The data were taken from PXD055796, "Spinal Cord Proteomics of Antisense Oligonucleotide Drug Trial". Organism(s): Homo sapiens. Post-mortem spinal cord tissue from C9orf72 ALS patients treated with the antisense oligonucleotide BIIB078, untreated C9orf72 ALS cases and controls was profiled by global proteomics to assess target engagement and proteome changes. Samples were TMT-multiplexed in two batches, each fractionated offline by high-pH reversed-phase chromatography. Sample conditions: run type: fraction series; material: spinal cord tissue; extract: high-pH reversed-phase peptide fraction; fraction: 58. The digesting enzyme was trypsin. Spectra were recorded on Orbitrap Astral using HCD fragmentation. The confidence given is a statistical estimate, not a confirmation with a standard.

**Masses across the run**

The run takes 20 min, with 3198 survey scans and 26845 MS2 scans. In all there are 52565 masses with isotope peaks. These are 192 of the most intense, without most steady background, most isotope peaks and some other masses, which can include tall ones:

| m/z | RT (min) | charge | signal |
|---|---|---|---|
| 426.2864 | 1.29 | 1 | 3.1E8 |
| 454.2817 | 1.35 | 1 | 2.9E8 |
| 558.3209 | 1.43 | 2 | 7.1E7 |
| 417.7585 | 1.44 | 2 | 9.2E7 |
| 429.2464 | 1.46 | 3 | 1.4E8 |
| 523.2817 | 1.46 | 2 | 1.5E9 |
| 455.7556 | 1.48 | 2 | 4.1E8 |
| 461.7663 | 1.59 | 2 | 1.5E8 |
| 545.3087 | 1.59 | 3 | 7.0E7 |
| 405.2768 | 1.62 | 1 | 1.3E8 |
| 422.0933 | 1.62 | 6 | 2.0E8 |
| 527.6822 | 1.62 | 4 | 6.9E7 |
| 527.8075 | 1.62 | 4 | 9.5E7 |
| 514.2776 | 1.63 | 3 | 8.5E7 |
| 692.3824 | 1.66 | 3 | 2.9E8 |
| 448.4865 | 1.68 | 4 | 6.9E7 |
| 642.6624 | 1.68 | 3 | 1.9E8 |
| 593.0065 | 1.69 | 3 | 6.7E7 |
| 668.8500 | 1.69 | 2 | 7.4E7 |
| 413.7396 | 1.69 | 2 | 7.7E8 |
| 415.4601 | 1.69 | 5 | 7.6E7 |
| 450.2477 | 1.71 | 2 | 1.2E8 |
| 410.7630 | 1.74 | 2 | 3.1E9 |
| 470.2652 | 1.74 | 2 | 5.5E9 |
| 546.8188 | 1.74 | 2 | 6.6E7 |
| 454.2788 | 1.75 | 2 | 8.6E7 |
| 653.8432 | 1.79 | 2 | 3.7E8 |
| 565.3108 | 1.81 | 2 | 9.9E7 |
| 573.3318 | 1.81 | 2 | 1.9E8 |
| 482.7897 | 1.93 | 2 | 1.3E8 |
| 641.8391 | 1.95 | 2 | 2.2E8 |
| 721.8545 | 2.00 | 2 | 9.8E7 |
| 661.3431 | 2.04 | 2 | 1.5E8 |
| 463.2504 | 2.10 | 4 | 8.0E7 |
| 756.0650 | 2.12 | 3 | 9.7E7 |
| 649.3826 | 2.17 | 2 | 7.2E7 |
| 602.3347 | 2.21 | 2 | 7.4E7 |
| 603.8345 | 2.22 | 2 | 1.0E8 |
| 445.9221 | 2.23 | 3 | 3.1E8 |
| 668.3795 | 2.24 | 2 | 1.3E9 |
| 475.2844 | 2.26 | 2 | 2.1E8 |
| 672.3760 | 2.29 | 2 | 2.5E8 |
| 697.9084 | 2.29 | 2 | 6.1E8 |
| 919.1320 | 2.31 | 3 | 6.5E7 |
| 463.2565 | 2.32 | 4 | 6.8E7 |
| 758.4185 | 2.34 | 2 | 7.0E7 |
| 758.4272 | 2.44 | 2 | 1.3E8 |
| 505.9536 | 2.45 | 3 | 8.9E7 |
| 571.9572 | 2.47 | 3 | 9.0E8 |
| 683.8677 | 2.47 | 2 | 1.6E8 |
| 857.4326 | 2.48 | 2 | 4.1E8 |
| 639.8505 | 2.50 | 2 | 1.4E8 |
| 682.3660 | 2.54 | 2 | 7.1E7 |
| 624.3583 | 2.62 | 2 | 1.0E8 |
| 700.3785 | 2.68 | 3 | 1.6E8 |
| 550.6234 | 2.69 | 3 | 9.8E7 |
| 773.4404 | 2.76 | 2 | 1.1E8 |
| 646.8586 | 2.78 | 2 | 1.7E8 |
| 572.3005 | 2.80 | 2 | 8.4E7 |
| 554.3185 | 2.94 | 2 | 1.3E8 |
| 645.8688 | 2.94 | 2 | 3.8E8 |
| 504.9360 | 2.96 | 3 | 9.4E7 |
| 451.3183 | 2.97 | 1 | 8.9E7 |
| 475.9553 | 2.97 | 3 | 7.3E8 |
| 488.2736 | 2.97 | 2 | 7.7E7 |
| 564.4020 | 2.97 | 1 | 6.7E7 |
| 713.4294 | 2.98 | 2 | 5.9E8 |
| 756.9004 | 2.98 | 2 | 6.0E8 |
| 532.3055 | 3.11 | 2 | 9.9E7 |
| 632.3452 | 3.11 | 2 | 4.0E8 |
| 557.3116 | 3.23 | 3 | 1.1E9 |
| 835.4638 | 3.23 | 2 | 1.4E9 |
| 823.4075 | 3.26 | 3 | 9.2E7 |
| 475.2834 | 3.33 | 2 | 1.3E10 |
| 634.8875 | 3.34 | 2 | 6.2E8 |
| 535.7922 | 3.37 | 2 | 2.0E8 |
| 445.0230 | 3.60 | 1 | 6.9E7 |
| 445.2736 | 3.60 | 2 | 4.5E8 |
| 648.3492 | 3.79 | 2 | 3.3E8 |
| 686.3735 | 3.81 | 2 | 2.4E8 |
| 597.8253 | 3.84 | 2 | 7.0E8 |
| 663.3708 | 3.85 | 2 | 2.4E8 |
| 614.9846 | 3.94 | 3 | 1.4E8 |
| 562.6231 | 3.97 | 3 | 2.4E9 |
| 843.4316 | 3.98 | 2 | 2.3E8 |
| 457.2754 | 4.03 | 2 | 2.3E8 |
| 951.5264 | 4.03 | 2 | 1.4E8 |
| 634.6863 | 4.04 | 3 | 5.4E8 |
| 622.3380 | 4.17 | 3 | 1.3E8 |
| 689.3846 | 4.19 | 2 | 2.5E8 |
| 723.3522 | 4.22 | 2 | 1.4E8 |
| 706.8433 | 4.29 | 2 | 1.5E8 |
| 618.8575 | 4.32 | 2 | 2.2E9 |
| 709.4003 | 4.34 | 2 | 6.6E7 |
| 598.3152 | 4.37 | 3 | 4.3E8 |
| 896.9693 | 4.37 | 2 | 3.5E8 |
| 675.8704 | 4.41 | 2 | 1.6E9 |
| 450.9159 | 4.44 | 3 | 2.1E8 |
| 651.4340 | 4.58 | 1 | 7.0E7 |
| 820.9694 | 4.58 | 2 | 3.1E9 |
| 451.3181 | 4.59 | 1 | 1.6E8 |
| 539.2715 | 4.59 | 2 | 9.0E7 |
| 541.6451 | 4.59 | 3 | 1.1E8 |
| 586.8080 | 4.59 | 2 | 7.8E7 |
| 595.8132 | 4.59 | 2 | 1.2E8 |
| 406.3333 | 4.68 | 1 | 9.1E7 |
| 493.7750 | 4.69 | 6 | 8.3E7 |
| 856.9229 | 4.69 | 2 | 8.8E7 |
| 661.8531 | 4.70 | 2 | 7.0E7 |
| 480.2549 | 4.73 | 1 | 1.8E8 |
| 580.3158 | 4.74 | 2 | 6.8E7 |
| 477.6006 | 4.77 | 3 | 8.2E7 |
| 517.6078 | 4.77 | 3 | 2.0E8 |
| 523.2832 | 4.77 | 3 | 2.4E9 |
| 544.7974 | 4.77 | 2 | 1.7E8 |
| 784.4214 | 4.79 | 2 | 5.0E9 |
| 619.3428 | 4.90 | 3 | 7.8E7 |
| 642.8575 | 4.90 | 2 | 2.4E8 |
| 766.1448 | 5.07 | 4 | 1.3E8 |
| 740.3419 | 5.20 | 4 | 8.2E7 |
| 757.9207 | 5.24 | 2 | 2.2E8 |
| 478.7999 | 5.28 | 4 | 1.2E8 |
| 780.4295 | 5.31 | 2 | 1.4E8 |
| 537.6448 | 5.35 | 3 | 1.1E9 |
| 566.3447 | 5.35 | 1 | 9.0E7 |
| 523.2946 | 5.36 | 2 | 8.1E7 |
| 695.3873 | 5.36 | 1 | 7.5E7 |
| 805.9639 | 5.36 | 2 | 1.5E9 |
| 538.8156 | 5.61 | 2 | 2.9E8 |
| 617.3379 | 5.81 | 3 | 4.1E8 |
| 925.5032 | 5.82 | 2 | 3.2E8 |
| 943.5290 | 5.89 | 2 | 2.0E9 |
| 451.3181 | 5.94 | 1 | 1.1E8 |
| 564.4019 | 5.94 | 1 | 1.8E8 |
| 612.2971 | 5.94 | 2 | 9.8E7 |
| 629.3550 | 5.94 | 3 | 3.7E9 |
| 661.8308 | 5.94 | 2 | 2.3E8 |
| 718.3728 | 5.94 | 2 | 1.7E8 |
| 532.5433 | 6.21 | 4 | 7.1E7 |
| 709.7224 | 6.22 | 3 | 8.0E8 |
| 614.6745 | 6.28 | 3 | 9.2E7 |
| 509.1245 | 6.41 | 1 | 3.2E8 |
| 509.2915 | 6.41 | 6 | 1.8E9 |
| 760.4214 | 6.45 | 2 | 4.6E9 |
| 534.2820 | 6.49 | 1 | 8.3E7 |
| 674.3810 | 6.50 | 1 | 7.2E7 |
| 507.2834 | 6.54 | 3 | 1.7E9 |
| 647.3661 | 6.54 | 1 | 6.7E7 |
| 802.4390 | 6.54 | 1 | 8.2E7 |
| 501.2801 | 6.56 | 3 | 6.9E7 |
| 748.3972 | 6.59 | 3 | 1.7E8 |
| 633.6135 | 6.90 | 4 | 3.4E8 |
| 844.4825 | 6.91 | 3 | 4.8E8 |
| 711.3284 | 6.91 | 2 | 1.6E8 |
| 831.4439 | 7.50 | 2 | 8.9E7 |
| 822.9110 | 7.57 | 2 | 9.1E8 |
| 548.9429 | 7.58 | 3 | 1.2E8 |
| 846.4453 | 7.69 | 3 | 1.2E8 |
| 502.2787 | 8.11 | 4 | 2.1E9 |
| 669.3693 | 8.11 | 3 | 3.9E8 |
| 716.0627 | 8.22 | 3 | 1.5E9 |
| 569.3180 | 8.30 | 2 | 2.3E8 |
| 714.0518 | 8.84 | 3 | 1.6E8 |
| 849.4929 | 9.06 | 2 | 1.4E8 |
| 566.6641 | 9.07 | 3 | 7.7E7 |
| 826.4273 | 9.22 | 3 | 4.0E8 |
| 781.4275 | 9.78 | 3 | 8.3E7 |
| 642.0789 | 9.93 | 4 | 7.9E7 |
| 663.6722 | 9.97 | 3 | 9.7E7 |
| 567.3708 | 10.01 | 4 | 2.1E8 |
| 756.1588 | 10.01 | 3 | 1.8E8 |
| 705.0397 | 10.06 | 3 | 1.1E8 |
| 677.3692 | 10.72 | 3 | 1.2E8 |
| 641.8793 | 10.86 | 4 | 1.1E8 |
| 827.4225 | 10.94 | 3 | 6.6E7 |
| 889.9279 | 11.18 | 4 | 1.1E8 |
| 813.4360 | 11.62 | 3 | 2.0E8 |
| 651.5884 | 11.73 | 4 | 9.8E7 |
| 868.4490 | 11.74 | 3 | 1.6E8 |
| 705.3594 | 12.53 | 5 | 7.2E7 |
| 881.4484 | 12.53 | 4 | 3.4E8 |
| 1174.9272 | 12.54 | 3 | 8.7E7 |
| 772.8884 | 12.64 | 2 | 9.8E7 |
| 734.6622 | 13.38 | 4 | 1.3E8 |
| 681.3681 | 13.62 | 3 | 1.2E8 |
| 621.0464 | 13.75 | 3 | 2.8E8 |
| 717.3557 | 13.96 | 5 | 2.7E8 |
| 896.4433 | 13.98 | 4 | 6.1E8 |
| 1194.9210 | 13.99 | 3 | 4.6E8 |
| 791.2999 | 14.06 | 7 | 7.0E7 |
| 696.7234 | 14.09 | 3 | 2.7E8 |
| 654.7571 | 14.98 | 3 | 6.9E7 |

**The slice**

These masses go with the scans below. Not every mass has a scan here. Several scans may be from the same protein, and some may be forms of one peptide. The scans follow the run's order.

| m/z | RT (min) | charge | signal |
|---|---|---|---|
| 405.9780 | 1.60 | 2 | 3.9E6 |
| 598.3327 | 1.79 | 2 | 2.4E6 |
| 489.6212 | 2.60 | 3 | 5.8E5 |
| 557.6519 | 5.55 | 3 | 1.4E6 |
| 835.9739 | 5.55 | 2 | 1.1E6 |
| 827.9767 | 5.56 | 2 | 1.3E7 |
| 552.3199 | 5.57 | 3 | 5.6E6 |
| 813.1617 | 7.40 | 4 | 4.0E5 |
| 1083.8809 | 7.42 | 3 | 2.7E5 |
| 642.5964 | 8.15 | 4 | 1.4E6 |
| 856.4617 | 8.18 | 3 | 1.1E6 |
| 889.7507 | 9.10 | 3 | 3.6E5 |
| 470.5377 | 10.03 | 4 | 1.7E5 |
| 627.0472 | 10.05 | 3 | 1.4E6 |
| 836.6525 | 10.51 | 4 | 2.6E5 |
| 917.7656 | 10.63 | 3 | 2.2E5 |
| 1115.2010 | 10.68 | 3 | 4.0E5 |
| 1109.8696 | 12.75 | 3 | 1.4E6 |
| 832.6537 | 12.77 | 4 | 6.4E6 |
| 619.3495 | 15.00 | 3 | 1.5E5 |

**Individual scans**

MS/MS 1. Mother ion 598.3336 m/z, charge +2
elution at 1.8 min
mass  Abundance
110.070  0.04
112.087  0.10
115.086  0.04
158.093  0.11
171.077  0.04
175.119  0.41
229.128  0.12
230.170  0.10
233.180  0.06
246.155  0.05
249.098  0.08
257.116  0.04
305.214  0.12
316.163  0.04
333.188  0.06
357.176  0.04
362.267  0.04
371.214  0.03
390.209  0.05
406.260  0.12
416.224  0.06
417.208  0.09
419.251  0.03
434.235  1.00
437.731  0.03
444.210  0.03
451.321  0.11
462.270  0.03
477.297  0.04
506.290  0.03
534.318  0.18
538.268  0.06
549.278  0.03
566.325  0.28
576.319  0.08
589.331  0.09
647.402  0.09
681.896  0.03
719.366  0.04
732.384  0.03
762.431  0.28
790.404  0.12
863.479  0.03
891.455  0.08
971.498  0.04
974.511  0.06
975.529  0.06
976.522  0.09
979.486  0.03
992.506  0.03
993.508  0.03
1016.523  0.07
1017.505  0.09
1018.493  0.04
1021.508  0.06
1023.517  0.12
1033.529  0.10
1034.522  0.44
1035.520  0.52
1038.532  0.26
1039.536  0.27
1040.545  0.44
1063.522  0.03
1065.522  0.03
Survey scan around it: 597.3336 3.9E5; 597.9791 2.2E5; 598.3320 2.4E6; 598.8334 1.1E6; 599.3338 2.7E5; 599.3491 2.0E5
Interpreted peaks: y1 175.119, y2 246.155, y3 333.188, y4 434.235, y7 719.366, y8 790.404, b1 406.260, b2 477.297, b3 534.318, b4 647.402, b5 762.431, b6 863.479, y1-17 158.093, y2-17 229.128, y3-17 316.163, y4-18 416.224, y4-17 417.208, parent-18^2 589.331, internal AGLD 357.176, imm(R-17) 112.087, intact tag 305.214
Best hit: (tmtpro)-TAGLDTSAR, confident
Source protein: Contactin-2 (CNTN2, Q02246)

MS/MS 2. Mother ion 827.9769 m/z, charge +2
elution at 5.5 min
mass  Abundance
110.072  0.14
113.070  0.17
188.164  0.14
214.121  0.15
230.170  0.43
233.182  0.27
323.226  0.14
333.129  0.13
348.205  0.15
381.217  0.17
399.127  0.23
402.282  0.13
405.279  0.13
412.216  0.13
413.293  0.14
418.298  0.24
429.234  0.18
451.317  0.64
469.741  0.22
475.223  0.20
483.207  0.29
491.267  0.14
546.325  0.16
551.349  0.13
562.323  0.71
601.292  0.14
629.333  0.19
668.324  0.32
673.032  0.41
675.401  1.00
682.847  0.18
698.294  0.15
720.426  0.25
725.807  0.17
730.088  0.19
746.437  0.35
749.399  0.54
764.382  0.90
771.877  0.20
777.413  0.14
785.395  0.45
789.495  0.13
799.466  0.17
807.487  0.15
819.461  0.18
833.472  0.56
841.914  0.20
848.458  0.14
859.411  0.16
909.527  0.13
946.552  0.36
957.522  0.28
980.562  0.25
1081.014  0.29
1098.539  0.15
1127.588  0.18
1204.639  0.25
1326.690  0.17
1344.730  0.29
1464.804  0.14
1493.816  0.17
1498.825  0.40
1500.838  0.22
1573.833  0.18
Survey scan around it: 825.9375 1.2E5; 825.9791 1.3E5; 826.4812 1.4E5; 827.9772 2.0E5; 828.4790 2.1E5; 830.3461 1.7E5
Interpreted peaks: y1 451.317, y5 909.527, y6 980.562, b2 562.323, b3 675.401, b4 746.437, b5 833.472, b6 946.552, b8 1204.639, a1 405.279, parent-17^2 819.461
Best hit: (tmtpro)-QELASIEEK(tmtpro), confident
Source protein: Transmembrane and coiled-coil domain protein 3 (TMCC3, Q9ULS5)

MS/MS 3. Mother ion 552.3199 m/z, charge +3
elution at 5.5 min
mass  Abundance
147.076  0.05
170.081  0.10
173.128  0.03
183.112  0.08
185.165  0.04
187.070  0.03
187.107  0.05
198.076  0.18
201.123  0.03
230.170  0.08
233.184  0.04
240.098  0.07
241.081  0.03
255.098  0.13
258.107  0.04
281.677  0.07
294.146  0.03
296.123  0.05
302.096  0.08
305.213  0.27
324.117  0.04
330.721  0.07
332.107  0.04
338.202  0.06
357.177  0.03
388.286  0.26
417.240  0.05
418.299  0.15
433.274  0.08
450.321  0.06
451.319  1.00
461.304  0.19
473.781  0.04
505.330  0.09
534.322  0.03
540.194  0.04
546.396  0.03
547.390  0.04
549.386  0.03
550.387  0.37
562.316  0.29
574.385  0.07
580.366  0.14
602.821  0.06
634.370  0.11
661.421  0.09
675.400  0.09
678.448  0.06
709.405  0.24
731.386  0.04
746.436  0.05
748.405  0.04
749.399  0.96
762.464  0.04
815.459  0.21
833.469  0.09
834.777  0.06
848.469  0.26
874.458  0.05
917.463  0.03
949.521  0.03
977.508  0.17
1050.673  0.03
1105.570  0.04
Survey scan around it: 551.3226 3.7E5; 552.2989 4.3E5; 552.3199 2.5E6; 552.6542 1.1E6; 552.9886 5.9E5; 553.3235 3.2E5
Same neutral mass as scan 2, at another charge and at about the same time. Recurring here: scan 2's b2, b3, b4, b5 and y1.
Interpreted peaks: y1 451.319, y2 580.366, y3 709.405, b1 433.274, b2 562.316, b3 675.400, b4 746.436, b5 833.469, y2-18^2 281.677, b5-18 815.459, a2 534.322, intact tag 305.213
Best hit: (tmtpro)-QELASIEEK(tmtpro), confident
Source protein: Transmembrane and coiled-coil domain protein 3 (TMCC3, Q9ULS5)
Likely also present: (tmtpro)-LSEDVEQVK(tmtpro) [z=3] - b2 505.330, y2 550.387, b3 634.370, y3 678.448, b4 749.399, b5 848.469, b6 977.508, b7 1105.570

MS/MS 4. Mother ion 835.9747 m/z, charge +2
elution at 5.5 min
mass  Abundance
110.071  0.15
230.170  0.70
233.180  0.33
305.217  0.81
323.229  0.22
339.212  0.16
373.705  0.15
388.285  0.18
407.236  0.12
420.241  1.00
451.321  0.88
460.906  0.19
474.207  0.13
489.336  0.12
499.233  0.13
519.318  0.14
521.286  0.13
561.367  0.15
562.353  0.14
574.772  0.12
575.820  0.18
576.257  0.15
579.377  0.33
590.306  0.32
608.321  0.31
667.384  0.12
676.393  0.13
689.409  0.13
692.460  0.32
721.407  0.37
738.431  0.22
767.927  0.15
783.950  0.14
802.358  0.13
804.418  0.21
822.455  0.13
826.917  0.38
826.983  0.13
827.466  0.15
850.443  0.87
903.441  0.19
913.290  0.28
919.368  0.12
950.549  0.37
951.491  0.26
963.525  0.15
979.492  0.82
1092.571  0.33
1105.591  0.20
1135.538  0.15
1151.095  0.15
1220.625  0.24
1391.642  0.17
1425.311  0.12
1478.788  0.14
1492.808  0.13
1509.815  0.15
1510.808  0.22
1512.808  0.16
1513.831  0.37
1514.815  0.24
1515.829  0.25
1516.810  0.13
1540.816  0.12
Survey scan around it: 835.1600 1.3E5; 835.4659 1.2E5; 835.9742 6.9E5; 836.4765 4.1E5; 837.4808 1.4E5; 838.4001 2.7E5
Interpreted peaks: y1 451.321, y2 579.377, y3 692.460, y5 950.549, b1 420.241, b2 521.286, b3 608.321, b4 721.407, b5 850.443, b6 979.492, b7 1092.571, b8 1220.625, y2-18 561.367, y2-17 562.353, b3-18 590.306, a5 822.455, a6 951.491, parent-18^2 826.983, parent-17^2 827.466
Best hit: (tmtpro)-DTSLEELQK(tmtpro), confident
Source protein: Stathmin-3 (STMN3, Q9NZ72)

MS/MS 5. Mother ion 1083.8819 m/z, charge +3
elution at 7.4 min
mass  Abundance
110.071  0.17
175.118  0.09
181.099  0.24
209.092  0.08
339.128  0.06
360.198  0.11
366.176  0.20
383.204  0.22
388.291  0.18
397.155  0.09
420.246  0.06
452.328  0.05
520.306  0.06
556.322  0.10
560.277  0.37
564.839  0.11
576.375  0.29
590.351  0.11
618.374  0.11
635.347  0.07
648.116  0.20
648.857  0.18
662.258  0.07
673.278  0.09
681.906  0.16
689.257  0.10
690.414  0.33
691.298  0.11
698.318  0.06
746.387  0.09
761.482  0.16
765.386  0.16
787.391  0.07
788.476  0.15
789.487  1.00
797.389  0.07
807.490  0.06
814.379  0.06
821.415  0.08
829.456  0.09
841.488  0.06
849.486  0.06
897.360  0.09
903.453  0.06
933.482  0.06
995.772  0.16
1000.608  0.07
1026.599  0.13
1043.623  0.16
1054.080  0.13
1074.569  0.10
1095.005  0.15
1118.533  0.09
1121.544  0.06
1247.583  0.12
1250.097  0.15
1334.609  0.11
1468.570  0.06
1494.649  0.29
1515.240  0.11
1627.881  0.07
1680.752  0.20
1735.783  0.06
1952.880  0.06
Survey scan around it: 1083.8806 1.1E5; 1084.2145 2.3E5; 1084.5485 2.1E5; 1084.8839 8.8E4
Interpreted peaks: y1 175.118, y3 360.198, y5 560.277, y10 1118.533, y11 1247.583, y12 1334.609, y13 1494.649, y15 1680.752, b3 576.375, b4 690.414, b5 789.487, a5 761.482, internal PRQ(deam) 383.204
Best hit: (tmtpro)-TAVNVPRQ(deam)PTVTSVC(cam)SETSQELAEGQR, possible; or (tmtpro)-TAVNVPRQPTVTSVC(cam)SETSQELAEGQR at M+1, possible
The extra dalton could be deamidation or an isotope peak.
Source protein: PDZ and LIM domain protein 5 (PDLIM5, Q96HC4)

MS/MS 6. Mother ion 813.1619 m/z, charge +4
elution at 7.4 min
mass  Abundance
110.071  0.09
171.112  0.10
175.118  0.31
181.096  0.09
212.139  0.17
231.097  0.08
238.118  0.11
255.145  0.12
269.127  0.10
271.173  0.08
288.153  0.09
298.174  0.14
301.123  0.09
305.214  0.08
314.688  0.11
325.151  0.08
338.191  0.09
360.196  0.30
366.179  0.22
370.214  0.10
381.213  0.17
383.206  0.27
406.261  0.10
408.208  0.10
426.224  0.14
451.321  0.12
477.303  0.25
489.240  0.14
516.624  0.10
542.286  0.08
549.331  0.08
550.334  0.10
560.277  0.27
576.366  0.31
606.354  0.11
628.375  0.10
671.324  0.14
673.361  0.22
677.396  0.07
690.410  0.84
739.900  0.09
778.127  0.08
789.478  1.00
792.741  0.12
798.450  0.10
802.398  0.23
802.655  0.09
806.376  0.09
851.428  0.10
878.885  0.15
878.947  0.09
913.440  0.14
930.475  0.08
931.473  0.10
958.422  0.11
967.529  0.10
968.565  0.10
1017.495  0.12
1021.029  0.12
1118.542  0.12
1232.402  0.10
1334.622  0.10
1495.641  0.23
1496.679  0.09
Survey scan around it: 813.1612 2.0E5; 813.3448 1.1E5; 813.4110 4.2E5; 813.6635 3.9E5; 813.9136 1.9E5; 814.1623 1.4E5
Interpreted peaks: y1 175.118, y3 360.196, y4 489.240, y5 560.277, y6 673.361, y7 802.398, y9 1017.495, y10 1118.542, y12 1334.622, b1 406.261, b2 477.303, b3 576.366, b4 690.410, b5 789.478, y8-17 913.440, internal AV 171.112, internal ET 231.097, internal PR(cit) 255.145, internal VTS 288.153, internal PTV 298.174, internal PR(cit)Q 383.206, intact tag 305.214
Best hit: (tmtpro)-TAVNVPR(cit)QPTVTSVC(cam)SETSQELAEGQR, probable
Source protein: PDZ and LIM domain protein 5 (PDLIM5, Q96HC4)

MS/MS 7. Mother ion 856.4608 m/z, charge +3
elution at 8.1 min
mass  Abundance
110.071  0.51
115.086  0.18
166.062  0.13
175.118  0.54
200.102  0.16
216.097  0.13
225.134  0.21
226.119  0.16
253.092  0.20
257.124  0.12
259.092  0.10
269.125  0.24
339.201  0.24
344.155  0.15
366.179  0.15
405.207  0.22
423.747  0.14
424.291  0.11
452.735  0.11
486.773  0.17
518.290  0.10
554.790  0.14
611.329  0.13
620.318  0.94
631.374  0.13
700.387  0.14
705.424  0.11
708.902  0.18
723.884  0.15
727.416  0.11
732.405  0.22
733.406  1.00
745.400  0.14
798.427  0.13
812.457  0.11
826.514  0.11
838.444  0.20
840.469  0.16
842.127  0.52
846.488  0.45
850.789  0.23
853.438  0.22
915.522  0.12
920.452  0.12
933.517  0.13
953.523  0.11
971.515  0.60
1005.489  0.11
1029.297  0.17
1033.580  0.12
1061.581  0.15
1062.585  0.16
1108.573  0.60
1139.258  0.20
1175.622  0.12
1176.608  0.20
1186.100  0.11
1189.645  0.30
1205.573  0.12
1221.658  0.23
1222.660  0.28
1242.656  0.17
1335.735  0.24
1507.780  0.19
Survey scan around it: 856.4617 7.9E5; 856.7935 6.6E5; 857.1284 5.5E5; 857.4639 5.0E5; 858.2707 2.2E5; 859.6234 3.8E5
Interpreted peaks: y1 175.118, y3 405.207, y4 518.290, y5 631.374, y8 971.515, y9 1108.573, y9^2 554.790, y10 1221.658, y10^2 611.329, b3 620.318, b4 733.406, b5 846.488, b6 933.517, b8 1061.581, y12-17^2 745.400, a8 1033.580, parent-17^3 850.789, internal SGA 216.097, internal PQ 226.119, internal HD 253.092, internal EE 259.092, internal PQL 339.201, internal IHD 366.179, imm(H) 110.071, b8 13C 1062.585, y10 13C 1222.660
Best hit: (tmtpro)-GEEILSGAQ(deam)RIHDPQLLTER, probable; or (tmtpro)-GEEILSGAQRIHDPQLLTER at M+1, unlikely
The extra dalton could be deamidation or an isotope peak.
Source protein: Aspartate--tRNA ligase, cytoplasmic (DARS1, P14868)

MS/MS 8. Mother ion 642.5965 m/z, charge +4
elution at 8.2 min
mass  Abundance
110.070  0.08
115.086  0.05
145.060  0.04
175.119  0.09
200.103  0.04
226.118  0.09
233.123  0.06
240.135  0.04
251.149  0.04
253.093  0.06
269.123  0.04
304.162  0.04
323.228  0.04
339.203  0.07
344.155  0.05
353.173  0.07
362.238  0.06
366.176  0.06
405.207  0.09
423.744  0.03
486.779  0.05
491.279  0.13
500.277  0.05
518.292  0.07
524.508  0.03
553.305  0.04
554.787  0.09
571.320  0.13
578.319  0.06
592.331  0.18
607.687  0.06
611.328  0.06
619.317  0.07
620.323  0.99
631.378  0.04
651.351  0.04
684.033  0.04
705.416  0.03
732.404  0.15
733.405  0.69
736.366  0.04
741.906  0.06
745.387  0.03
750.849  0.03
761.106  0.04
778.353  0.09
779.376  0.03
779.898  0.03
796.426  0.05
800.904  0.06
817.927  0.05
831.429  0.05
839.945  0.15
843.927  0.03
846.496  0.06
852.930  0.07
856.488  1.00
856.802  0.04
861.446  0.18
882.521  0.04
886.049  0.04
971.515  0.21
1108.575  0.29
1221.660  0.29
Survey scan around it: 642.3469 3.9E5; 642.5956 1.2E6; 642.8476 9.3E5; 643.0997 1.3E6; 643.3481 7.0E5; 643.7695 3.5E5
The same neutral mass as scan 7, in a different charge state and at about the same time. A modification may sit on another residue here, which would move the fragments between the two sites. Shared peaks include that scan's y3, y4, y5, y8, y9, y9^2, y10 and y10^2.
Interpreted peaks: y1 175.119, y2 304.162, y3 405.207, y4 518.292, y5 631.378, y7 856.488, y8 971.515, y9 1108.575, y9^2 554.787, y10 1221.660, y10^2 611.328, y14^2 817.927, y15^2 861.446, b1 362.238, b2 491.279, b3 620.323, b4 733.405, b5 846.496, b16^3 684.033, y4-18 500.277, y12-17^2 745.387, y15-17^2 852.930, a3 592.331, internal SG 145.060, internal AQ 200.103, internal PQ 226.118, internal IH 251.149, internal HD 253.093, internal PQL 339.203, internal SGAQ 344.155, internal IHD 366.176, imm(H) 110.070
Best hit: (tmtpro)-GEEILSGAQR(cit)IHDPQLLTER, confident
Source protein: Aspartate--tRNA ligase, cytoplasmic (DARS1, P14868)

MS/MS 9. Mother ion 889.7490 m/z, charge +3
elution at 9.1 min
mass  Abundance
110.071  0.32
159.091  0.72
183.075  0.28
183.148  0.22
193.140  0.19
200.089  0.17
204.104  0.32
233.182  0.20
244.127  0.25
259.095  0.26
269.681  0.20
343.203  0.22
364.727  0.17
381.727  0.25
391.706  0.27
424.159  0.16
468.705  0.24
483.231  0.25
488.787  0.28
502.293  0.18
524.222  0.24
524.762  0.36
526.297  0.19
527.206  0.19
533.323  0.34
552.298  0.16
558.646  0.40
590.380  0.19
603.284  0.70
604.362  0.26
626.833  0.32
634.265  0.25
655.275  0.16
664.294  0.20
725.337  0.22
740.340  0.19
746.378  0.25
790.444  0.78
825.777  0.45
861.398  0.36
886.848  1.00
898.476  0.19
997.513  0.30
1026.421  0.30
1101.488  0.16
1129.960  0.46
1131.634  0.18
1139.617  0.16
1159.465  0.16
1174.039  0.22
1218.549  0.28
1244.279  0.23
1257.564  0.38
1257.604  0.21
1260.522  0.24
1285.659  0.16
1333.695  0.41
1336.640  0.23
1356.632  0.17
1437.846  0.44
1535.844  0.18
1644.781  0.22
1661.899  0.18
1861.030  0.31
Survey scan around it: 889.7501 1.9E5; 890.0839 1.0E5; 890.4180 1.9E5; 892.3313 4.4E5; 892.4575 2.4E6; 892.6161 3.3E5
Interpreted peaks: y6 603.284, y7 740.340, b2 533.323, b3 604.362, b4 790.444, y12-64 1257.564, y13-64 1356.632, imm(H) 110.071, imm(W) 159.091
Best hit: (tmtpro)-LDAWEEAQVEFM(ox)ASHGNDAAR, probable
Source protein: Arf-GAP with dual PH domain-containing protein 1 (ADAP1, O75689)

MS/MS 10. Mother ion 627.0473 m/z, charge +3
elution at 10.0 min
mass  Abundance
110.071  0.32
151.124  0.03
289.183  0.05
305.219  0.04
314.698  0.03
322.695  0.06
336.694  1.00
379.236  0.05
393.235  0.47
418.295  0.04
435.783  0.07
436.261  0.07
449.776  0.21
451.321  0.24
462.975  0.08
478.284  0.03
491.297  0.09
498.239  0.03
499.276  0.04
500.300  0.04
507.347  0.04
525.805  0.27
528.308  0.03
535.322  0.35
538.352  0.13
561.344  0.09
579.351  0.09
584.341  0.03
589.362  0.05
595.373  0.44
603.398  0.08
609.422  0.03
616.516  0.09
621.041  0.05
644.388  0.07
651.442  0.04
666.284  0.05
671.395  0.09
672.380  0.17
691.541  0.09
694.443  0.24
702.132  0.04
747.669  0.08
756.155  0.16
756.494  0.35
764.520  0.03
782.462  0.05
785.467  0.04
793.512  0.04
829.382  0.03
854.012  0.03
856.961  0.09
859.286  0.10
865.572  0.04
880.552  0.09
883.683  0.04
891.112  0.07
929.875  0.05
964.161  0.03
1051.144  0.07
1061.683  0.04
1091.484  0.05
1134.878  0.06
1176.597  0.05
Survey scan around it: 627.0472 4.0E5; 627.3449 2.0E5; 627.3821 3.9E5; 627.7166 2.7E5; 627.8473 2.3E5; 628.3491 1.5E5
Interpreted peaks: y1 451.321, y2 538.352, y3 595.373, y4 694.443, y5 793.512, y6 880.552, y7^2 491.297, b1 436.261, b2 535.322, b3 672.380, b3^2 336.694, b4 785.467, b4^2 393.235, b5^2 449.776, b6^2 500.300, b10^2 671.395, y3-18^2 289.183, b8-18^2 584.341, a3 644.388, parent-18^3 621.041, imm(H) 110.071
Best hit: (tmtpro)-MVHILTSVVGSK(tmtpro), confident
Source protein: Ataxin-2 (ATXN2, Q99700)

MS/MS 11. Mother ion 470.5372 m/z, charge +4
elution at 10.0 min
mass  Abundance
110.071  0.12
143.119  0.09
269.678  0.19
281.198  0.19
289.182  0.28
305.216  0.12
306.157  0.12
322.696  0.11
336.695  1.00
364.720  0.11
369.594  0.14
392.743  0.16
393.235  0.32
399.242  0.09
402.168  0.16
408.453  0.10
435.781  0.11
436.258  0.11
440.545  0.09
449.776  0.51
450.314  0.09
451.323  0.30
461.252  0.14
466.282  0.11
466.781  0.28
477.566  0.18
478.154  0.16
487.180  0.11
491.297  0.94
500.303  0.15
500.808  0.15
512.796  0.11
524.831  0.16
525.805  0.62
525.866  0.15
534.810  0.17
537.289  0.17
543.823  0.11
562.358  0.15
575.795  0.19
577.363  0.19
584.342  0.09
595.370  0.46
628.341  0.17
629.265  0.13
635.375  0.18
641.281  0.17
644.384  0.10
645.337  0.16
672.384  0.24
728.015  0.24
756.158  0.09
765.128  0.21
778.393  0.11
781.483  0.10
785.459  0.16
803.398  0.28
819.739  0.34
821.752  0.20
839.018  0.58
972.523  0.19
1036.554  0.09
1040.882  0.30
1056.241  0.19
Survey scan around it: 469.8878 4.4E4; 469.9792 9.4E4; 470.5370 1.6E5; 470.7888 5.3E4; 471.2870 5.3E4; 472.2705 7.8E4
The same neutral mass as scan 10, in a different charge state and at about the same time. Recurring here: that scan's b3^2, b4, b4^2, b5^2, b6^2, y1, y3 and y7^2.
Interpreted peaks: y1 451.323, y2^2 269.678, y3 595.370, y7^2 491.297, b1 436.258, b3 672.384, b3^2 336.695, b4 785.459, b4^2 393.235, b5^2 449.776, b6^2 500.303, b7^2 543.823, y3-18 577.363, y3-18^2 289.182, b7-18^2 534.810, b8-18^2 584.342, a3 644.384, parent-17^4 466.282, imm(H) 110.071, intact tag 305.216, b6^2 13C 500.808
Best hit: (tmtpro)-MVHILTSVVGSK(tmtpro), confident
Source protein: Ataxin-2 (ATXN2, Q99700)

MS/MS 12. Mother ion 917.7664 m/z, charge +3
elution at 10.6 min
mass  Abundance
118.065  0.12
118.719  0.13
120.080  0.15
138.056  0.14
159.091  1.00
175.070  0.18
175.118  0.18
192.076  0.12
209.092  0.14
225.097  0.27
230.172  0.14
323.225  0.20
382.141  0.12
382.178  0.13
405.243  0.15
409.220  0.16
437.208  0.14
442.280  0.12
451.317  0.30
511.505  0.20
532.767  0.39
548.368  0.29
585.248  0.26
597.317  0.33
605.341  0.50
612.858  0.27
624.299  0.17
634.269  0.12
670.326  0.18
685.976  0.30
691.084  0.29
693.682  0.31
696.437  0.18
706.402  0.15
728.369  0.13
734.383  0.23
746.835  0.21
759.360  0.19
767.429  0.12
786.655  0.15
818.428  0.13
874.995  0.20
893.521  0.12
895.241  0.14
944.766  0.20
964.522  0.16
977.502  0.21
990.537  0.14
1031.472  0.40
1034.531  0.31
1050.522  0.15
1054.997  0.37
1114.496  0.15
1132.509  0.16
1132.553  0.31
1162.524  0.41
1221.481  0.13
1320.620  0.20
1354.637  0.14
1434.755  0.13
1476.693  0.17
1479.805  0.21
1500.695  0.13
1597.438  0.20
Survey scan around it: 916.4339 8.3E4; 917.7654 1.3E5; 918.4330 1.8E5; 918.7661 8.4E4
Interpreted peaks: y1 175.118, y3 409.220, y5 605.341, y6 734.383, y11 1320.620, b2 597.317, b3 728.369, b6 1031.472, b7 1132.509, b7-18 1114.496, b10-18 1500.695, imm(F) 120.080, imm(W) 159.091
Best hit: (tmtpro)-YEMTSDTWLSQQNEEPVFSR, probable
Source protein: Inactive dipeptidyl peptidase 10 (DPP10, Q8N608)

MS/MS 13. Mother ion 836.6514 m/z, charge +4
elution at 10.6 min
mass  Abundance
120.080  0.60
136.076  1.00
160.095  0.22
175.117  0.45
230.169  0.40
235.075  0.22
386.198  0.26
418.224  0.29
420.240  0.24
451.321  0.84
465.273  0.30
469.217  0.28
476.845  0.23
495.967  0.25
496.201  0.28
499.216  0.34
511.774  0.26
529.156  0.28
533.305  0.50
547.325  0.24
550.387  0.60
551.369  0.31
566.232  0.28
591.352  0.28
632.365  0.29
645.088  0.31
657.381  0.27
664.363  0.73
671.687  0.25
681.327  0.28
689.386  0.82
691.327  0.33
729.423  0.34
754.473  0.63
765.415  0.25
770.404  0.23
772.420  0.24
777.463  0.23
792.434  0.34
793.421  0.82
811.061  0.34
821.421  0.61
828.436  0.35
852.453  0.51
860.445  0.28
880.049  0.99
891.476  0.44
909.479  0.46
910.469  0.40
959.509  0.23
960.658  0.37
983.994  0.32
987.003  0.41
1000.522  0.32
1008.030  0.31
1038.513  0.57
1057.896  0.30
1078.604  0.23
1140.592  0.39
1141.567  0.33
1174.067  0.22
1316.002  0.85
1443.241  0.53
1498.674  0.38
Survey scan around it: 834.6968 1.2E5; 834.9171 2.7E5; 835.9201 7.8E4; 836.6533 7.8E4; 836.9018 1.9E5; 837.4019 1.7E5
Interpreted peaks: y1 451.321, y2 550.387, b3 533.305, b4 632.365, b5 689.386, b6 852.453, b7 909.479, b8 1038.513, y5-17 910.469, b7-18 891.476, internal PSDQA 499.216, imm(F) 120.080, imm(Y) 136.076
Best hit: (tmtpro)-GGNVGYGEPSDQADVVMSM(ox)TTDDFVK(tmtpro), possible; or (tmtpro)-GGNVGYGEPSDQADVVM(ox)SMTTDDFVK(tmtpro), possible
Same sequence; the site is what is uncertain.
Source protein: Hydroxysteroid dehydrogenase-like protein 2 (HSDL2, Q6YN16)

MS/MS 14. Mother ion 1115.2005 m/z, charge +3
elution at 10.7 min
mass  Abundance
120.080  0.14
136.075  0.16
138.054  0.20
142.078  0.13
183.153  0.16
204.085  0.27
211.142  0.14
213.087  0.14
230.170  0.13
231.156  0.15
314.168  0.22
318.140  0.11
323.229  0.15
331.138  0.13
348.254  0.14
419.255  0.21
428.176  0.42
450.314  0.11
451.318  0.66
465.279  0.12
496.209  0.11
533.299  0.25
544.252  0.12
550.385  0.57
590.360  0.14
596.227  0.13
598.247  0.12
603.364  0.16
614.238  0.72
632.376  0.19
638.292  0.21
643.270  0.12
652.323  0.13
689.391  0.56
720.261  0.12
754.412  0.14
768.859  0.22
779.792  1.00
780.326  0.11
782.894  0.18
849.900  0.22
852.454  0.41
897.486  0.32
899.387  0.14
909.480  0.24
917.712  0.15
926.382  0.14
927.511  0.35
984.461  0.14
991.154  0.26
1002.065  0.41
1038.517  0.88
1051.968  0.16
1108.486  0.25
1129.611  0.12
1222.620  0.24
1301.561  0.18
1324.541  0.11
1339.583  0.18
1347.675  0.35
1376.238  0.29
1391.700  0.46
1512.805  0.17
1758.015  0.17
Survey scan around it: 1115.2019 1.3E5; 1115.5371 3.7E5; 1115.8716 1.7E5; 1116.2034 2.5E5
Interpreted peaks: y1 451.318, y2 550.385, y5 927.511, y7 1129.611, y9 1347.675, b2 419.255, b3 533.299, b4 632.376, b5 689.391, b6 852.454, b7 909.480, b8 1038.517, b10 1222.620, internal DVV 314.168, internal PSDQ 428.176, internal PSDQAD 614.238, imm(F) 120.080, imm(Y) 136.075
Best hit: (tmtpro)-GGNVGYGEPSDQADVVM(ox)SMTTDDFVK(tmtpro), probable
Source protein: Hydroxysteroid dehydrogenase-like protein 2 (HSDL2, Q6YN16)

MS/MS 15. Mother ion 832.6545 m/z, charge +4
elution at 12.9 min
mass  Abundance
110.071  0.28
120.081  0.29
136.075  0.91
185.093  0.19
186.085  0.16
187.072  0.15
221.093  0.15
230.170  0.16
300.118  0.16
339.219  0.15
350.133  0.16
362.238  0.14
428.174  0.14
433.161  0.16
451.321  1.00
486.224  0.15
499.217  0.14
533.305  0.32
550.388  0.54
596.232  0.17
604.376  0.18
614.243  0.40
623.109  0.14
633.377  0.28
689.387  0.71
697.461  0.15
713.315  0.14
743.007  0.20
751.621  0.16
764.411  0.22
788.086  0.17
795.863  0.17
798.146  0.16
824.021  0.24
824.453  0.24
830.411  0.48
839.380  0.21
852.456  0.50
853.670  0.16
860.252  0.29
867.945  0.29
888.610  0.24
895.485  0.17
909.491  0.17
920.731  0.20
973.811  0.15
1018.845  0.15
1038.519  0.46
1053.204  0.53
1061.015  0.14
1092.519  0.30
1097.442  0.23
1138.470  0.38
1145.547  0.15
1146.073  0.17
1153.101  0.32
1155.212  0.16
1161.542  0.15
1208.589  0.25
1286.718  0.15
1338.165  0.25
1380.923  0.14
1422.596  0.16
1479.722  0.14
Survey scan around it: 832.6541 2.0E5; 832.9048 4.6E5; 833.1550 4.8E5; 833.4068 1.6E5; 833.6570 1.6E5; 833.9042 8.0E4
Compared with scan 14, the neutral mass is about 15.99 Da lighter. Shared peaks include that scan's b3, b5, b6, b7, b8, y1 and y2.
Interpreted peaks: y1 451.321, y2 550.388, y3 697.461, y18^2 1145.547, b1 362.238, b3 533.305, b5 689.387, b6 852.456, b7 909.491, b8 1038.519, y12-17^2 830.411, internal PSD 300.118, internal YGE 350.133, internal TTDD 433.161, internal PSDQA 499.217, internal PSDQAD 614.243, imm(F) 120.081, imm(Y) 136.075
Best hit: (tmtpro)-GGNVGYGEPSDQADVVMSMTTDDFVK(tmtpro), probable
Source protein: Hydroxysteroid dehydrogenase-like protein 2 (HSDL2, Q6YN16)

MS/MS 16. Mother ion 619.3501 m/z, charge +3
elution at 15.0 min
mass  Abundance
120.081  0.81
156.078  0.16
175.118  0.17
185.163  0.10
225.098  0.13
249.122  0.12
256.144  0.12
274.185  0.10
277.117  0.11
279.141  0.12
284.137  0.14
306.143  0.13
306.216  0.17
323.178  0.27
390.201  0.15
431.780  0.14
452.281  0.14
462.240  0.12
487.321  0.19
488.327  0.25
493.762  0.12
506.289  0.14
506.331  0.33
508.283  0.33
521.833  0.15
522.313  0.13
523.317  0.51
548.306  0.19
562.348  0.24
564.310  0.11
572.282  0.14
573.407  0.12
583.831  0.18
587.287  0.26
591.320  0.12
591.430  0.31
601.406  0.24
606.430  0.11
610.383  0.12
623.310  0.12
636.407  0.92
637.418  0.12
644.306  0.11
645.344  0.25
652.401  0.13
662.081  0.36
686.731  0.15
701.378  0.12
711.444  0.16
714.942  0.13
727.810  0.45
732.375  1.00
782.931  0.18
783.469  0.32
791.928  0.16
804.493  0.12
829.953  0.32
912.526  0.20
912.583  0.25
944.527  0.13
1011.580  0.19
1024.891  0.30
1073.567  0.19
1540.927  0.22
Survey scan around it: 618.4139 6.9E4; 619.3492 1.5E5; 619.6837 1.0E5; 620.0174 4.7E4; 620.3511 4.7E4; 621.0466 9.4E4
Interpreted peaks: y1 175.118, y2 274.185, y4 508.283, y5 645.344, y5^2 323.178, y6 732.375, y8 944.527, y9 1073.567, b1 452.281, b2 523.317, b3 636.407, b4 783.469, b6 1011.580, b11^2 791.928, b11-18^2 782.931, internal SH 225.098, internal FE-28 249.122, internal FE 277.117, internal LFE 390.201, imm(F) 120.081
Best hit: (tmtpro)-FALFEVISHSFVR, confident
Source protein: Sorting nexin-27 (SNX27, Q96L92)

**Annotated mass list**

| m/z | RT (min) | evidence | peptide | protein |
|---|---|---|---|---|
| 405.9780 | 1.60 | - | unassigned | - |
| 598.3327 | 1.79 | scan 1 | (tmtpro)-TAGLDTSAR | CNTN2 |
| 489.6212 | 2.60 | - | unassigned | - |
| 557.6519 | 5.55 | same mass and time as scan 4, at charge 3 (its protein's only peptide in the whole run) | (tmtpro)-DTSLEELQK(tmtpro) | STMN3 (rests on one peptide) |
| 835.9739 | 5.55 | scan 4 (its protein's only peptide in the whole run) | (tmtpro)-DTSLEELQK(tmtpro) | STMN3 (rests on one peptide) |
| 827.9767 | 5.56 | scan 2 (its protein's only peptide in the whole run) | (tmtpro)-QELASIEEK(tmtpro) | TMCC3 (rests on one peptide) |
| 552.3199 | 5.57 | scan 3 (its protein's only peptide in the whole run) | (tmtpro)-QELASIEEK(tmtpro) | TMCC3 (rests on one peptide) |
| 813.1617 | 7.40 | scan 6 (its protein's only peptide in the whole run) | (tmtpro)-TAVNVPR(cit)QPTVTSVC(cam)SETSQELAEGQR | PDLIM5 (rests on one peptide) |
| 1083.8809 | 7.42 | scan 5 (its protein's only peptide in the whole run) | (tmtpro)-TAVNVPRQ(deam)PTVTSVC(cam)SETSQELAEGQR (uncertain) | PDLIM5 (rests on one peptide) |
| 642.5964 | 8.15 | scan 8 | (tmtpro)-GEEILSGAQR(cit)IHDPQLLTER | DARS1 |
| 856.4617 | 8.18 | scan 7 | (tmtpro)-GEEILSGAQ(deam)RIHDPQLLTER | DARS1 |
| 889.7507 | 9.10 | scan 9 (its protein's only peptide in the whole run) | (tmtpro)-LDAWEEAQVEFM(ox)ASHGNDAAR | ADAP1 (rests on one peptide) |
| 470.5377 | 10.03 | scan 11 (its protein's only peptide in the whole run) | (tmtpro)-MVHILTSVVGSK(tmtpro) | ATXN2 (rests on one peptide) |
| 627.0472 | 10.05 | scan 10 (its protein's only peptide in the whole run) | (tmtpro)-MVHILTSVVGSK(tmtpro) | ATXN2 (rests on one peptide) |
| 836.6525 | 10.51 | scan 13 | (tmtpro)-GGNVGYGEPSDQADVVMSM(ox)TTDDFVK(tmtpro) (site uncertain) | HSDL2 |
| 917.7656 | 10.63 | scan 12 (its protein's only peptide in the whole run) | (tmtpro)-YEMTSDTWLSQQNEEPVFSR | DPP10 (rests on one peptide) |
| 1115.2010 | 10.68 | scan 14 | (tmtpro)-GGNVGYGEPSDQADVVM(ox)SMTTDDFVK(tmtpro) | HSDL2 |
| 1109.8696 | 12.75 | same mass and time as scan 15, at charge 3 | (tmtpro)-GGNVGYGEPSDQADVVMSMTTDDFVK(tmtpro) | HSDL2 |
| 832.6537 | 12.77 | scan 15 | (tmtpro)-GGNVGYGEPSDQADVVMSMTTDDFVK(tmtpro) | HSDL2 |
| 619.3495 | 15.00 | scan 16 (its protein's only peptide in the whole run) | (tmtpro)-FALFEVISHSFVR | SNX27 (rests on one peptide) |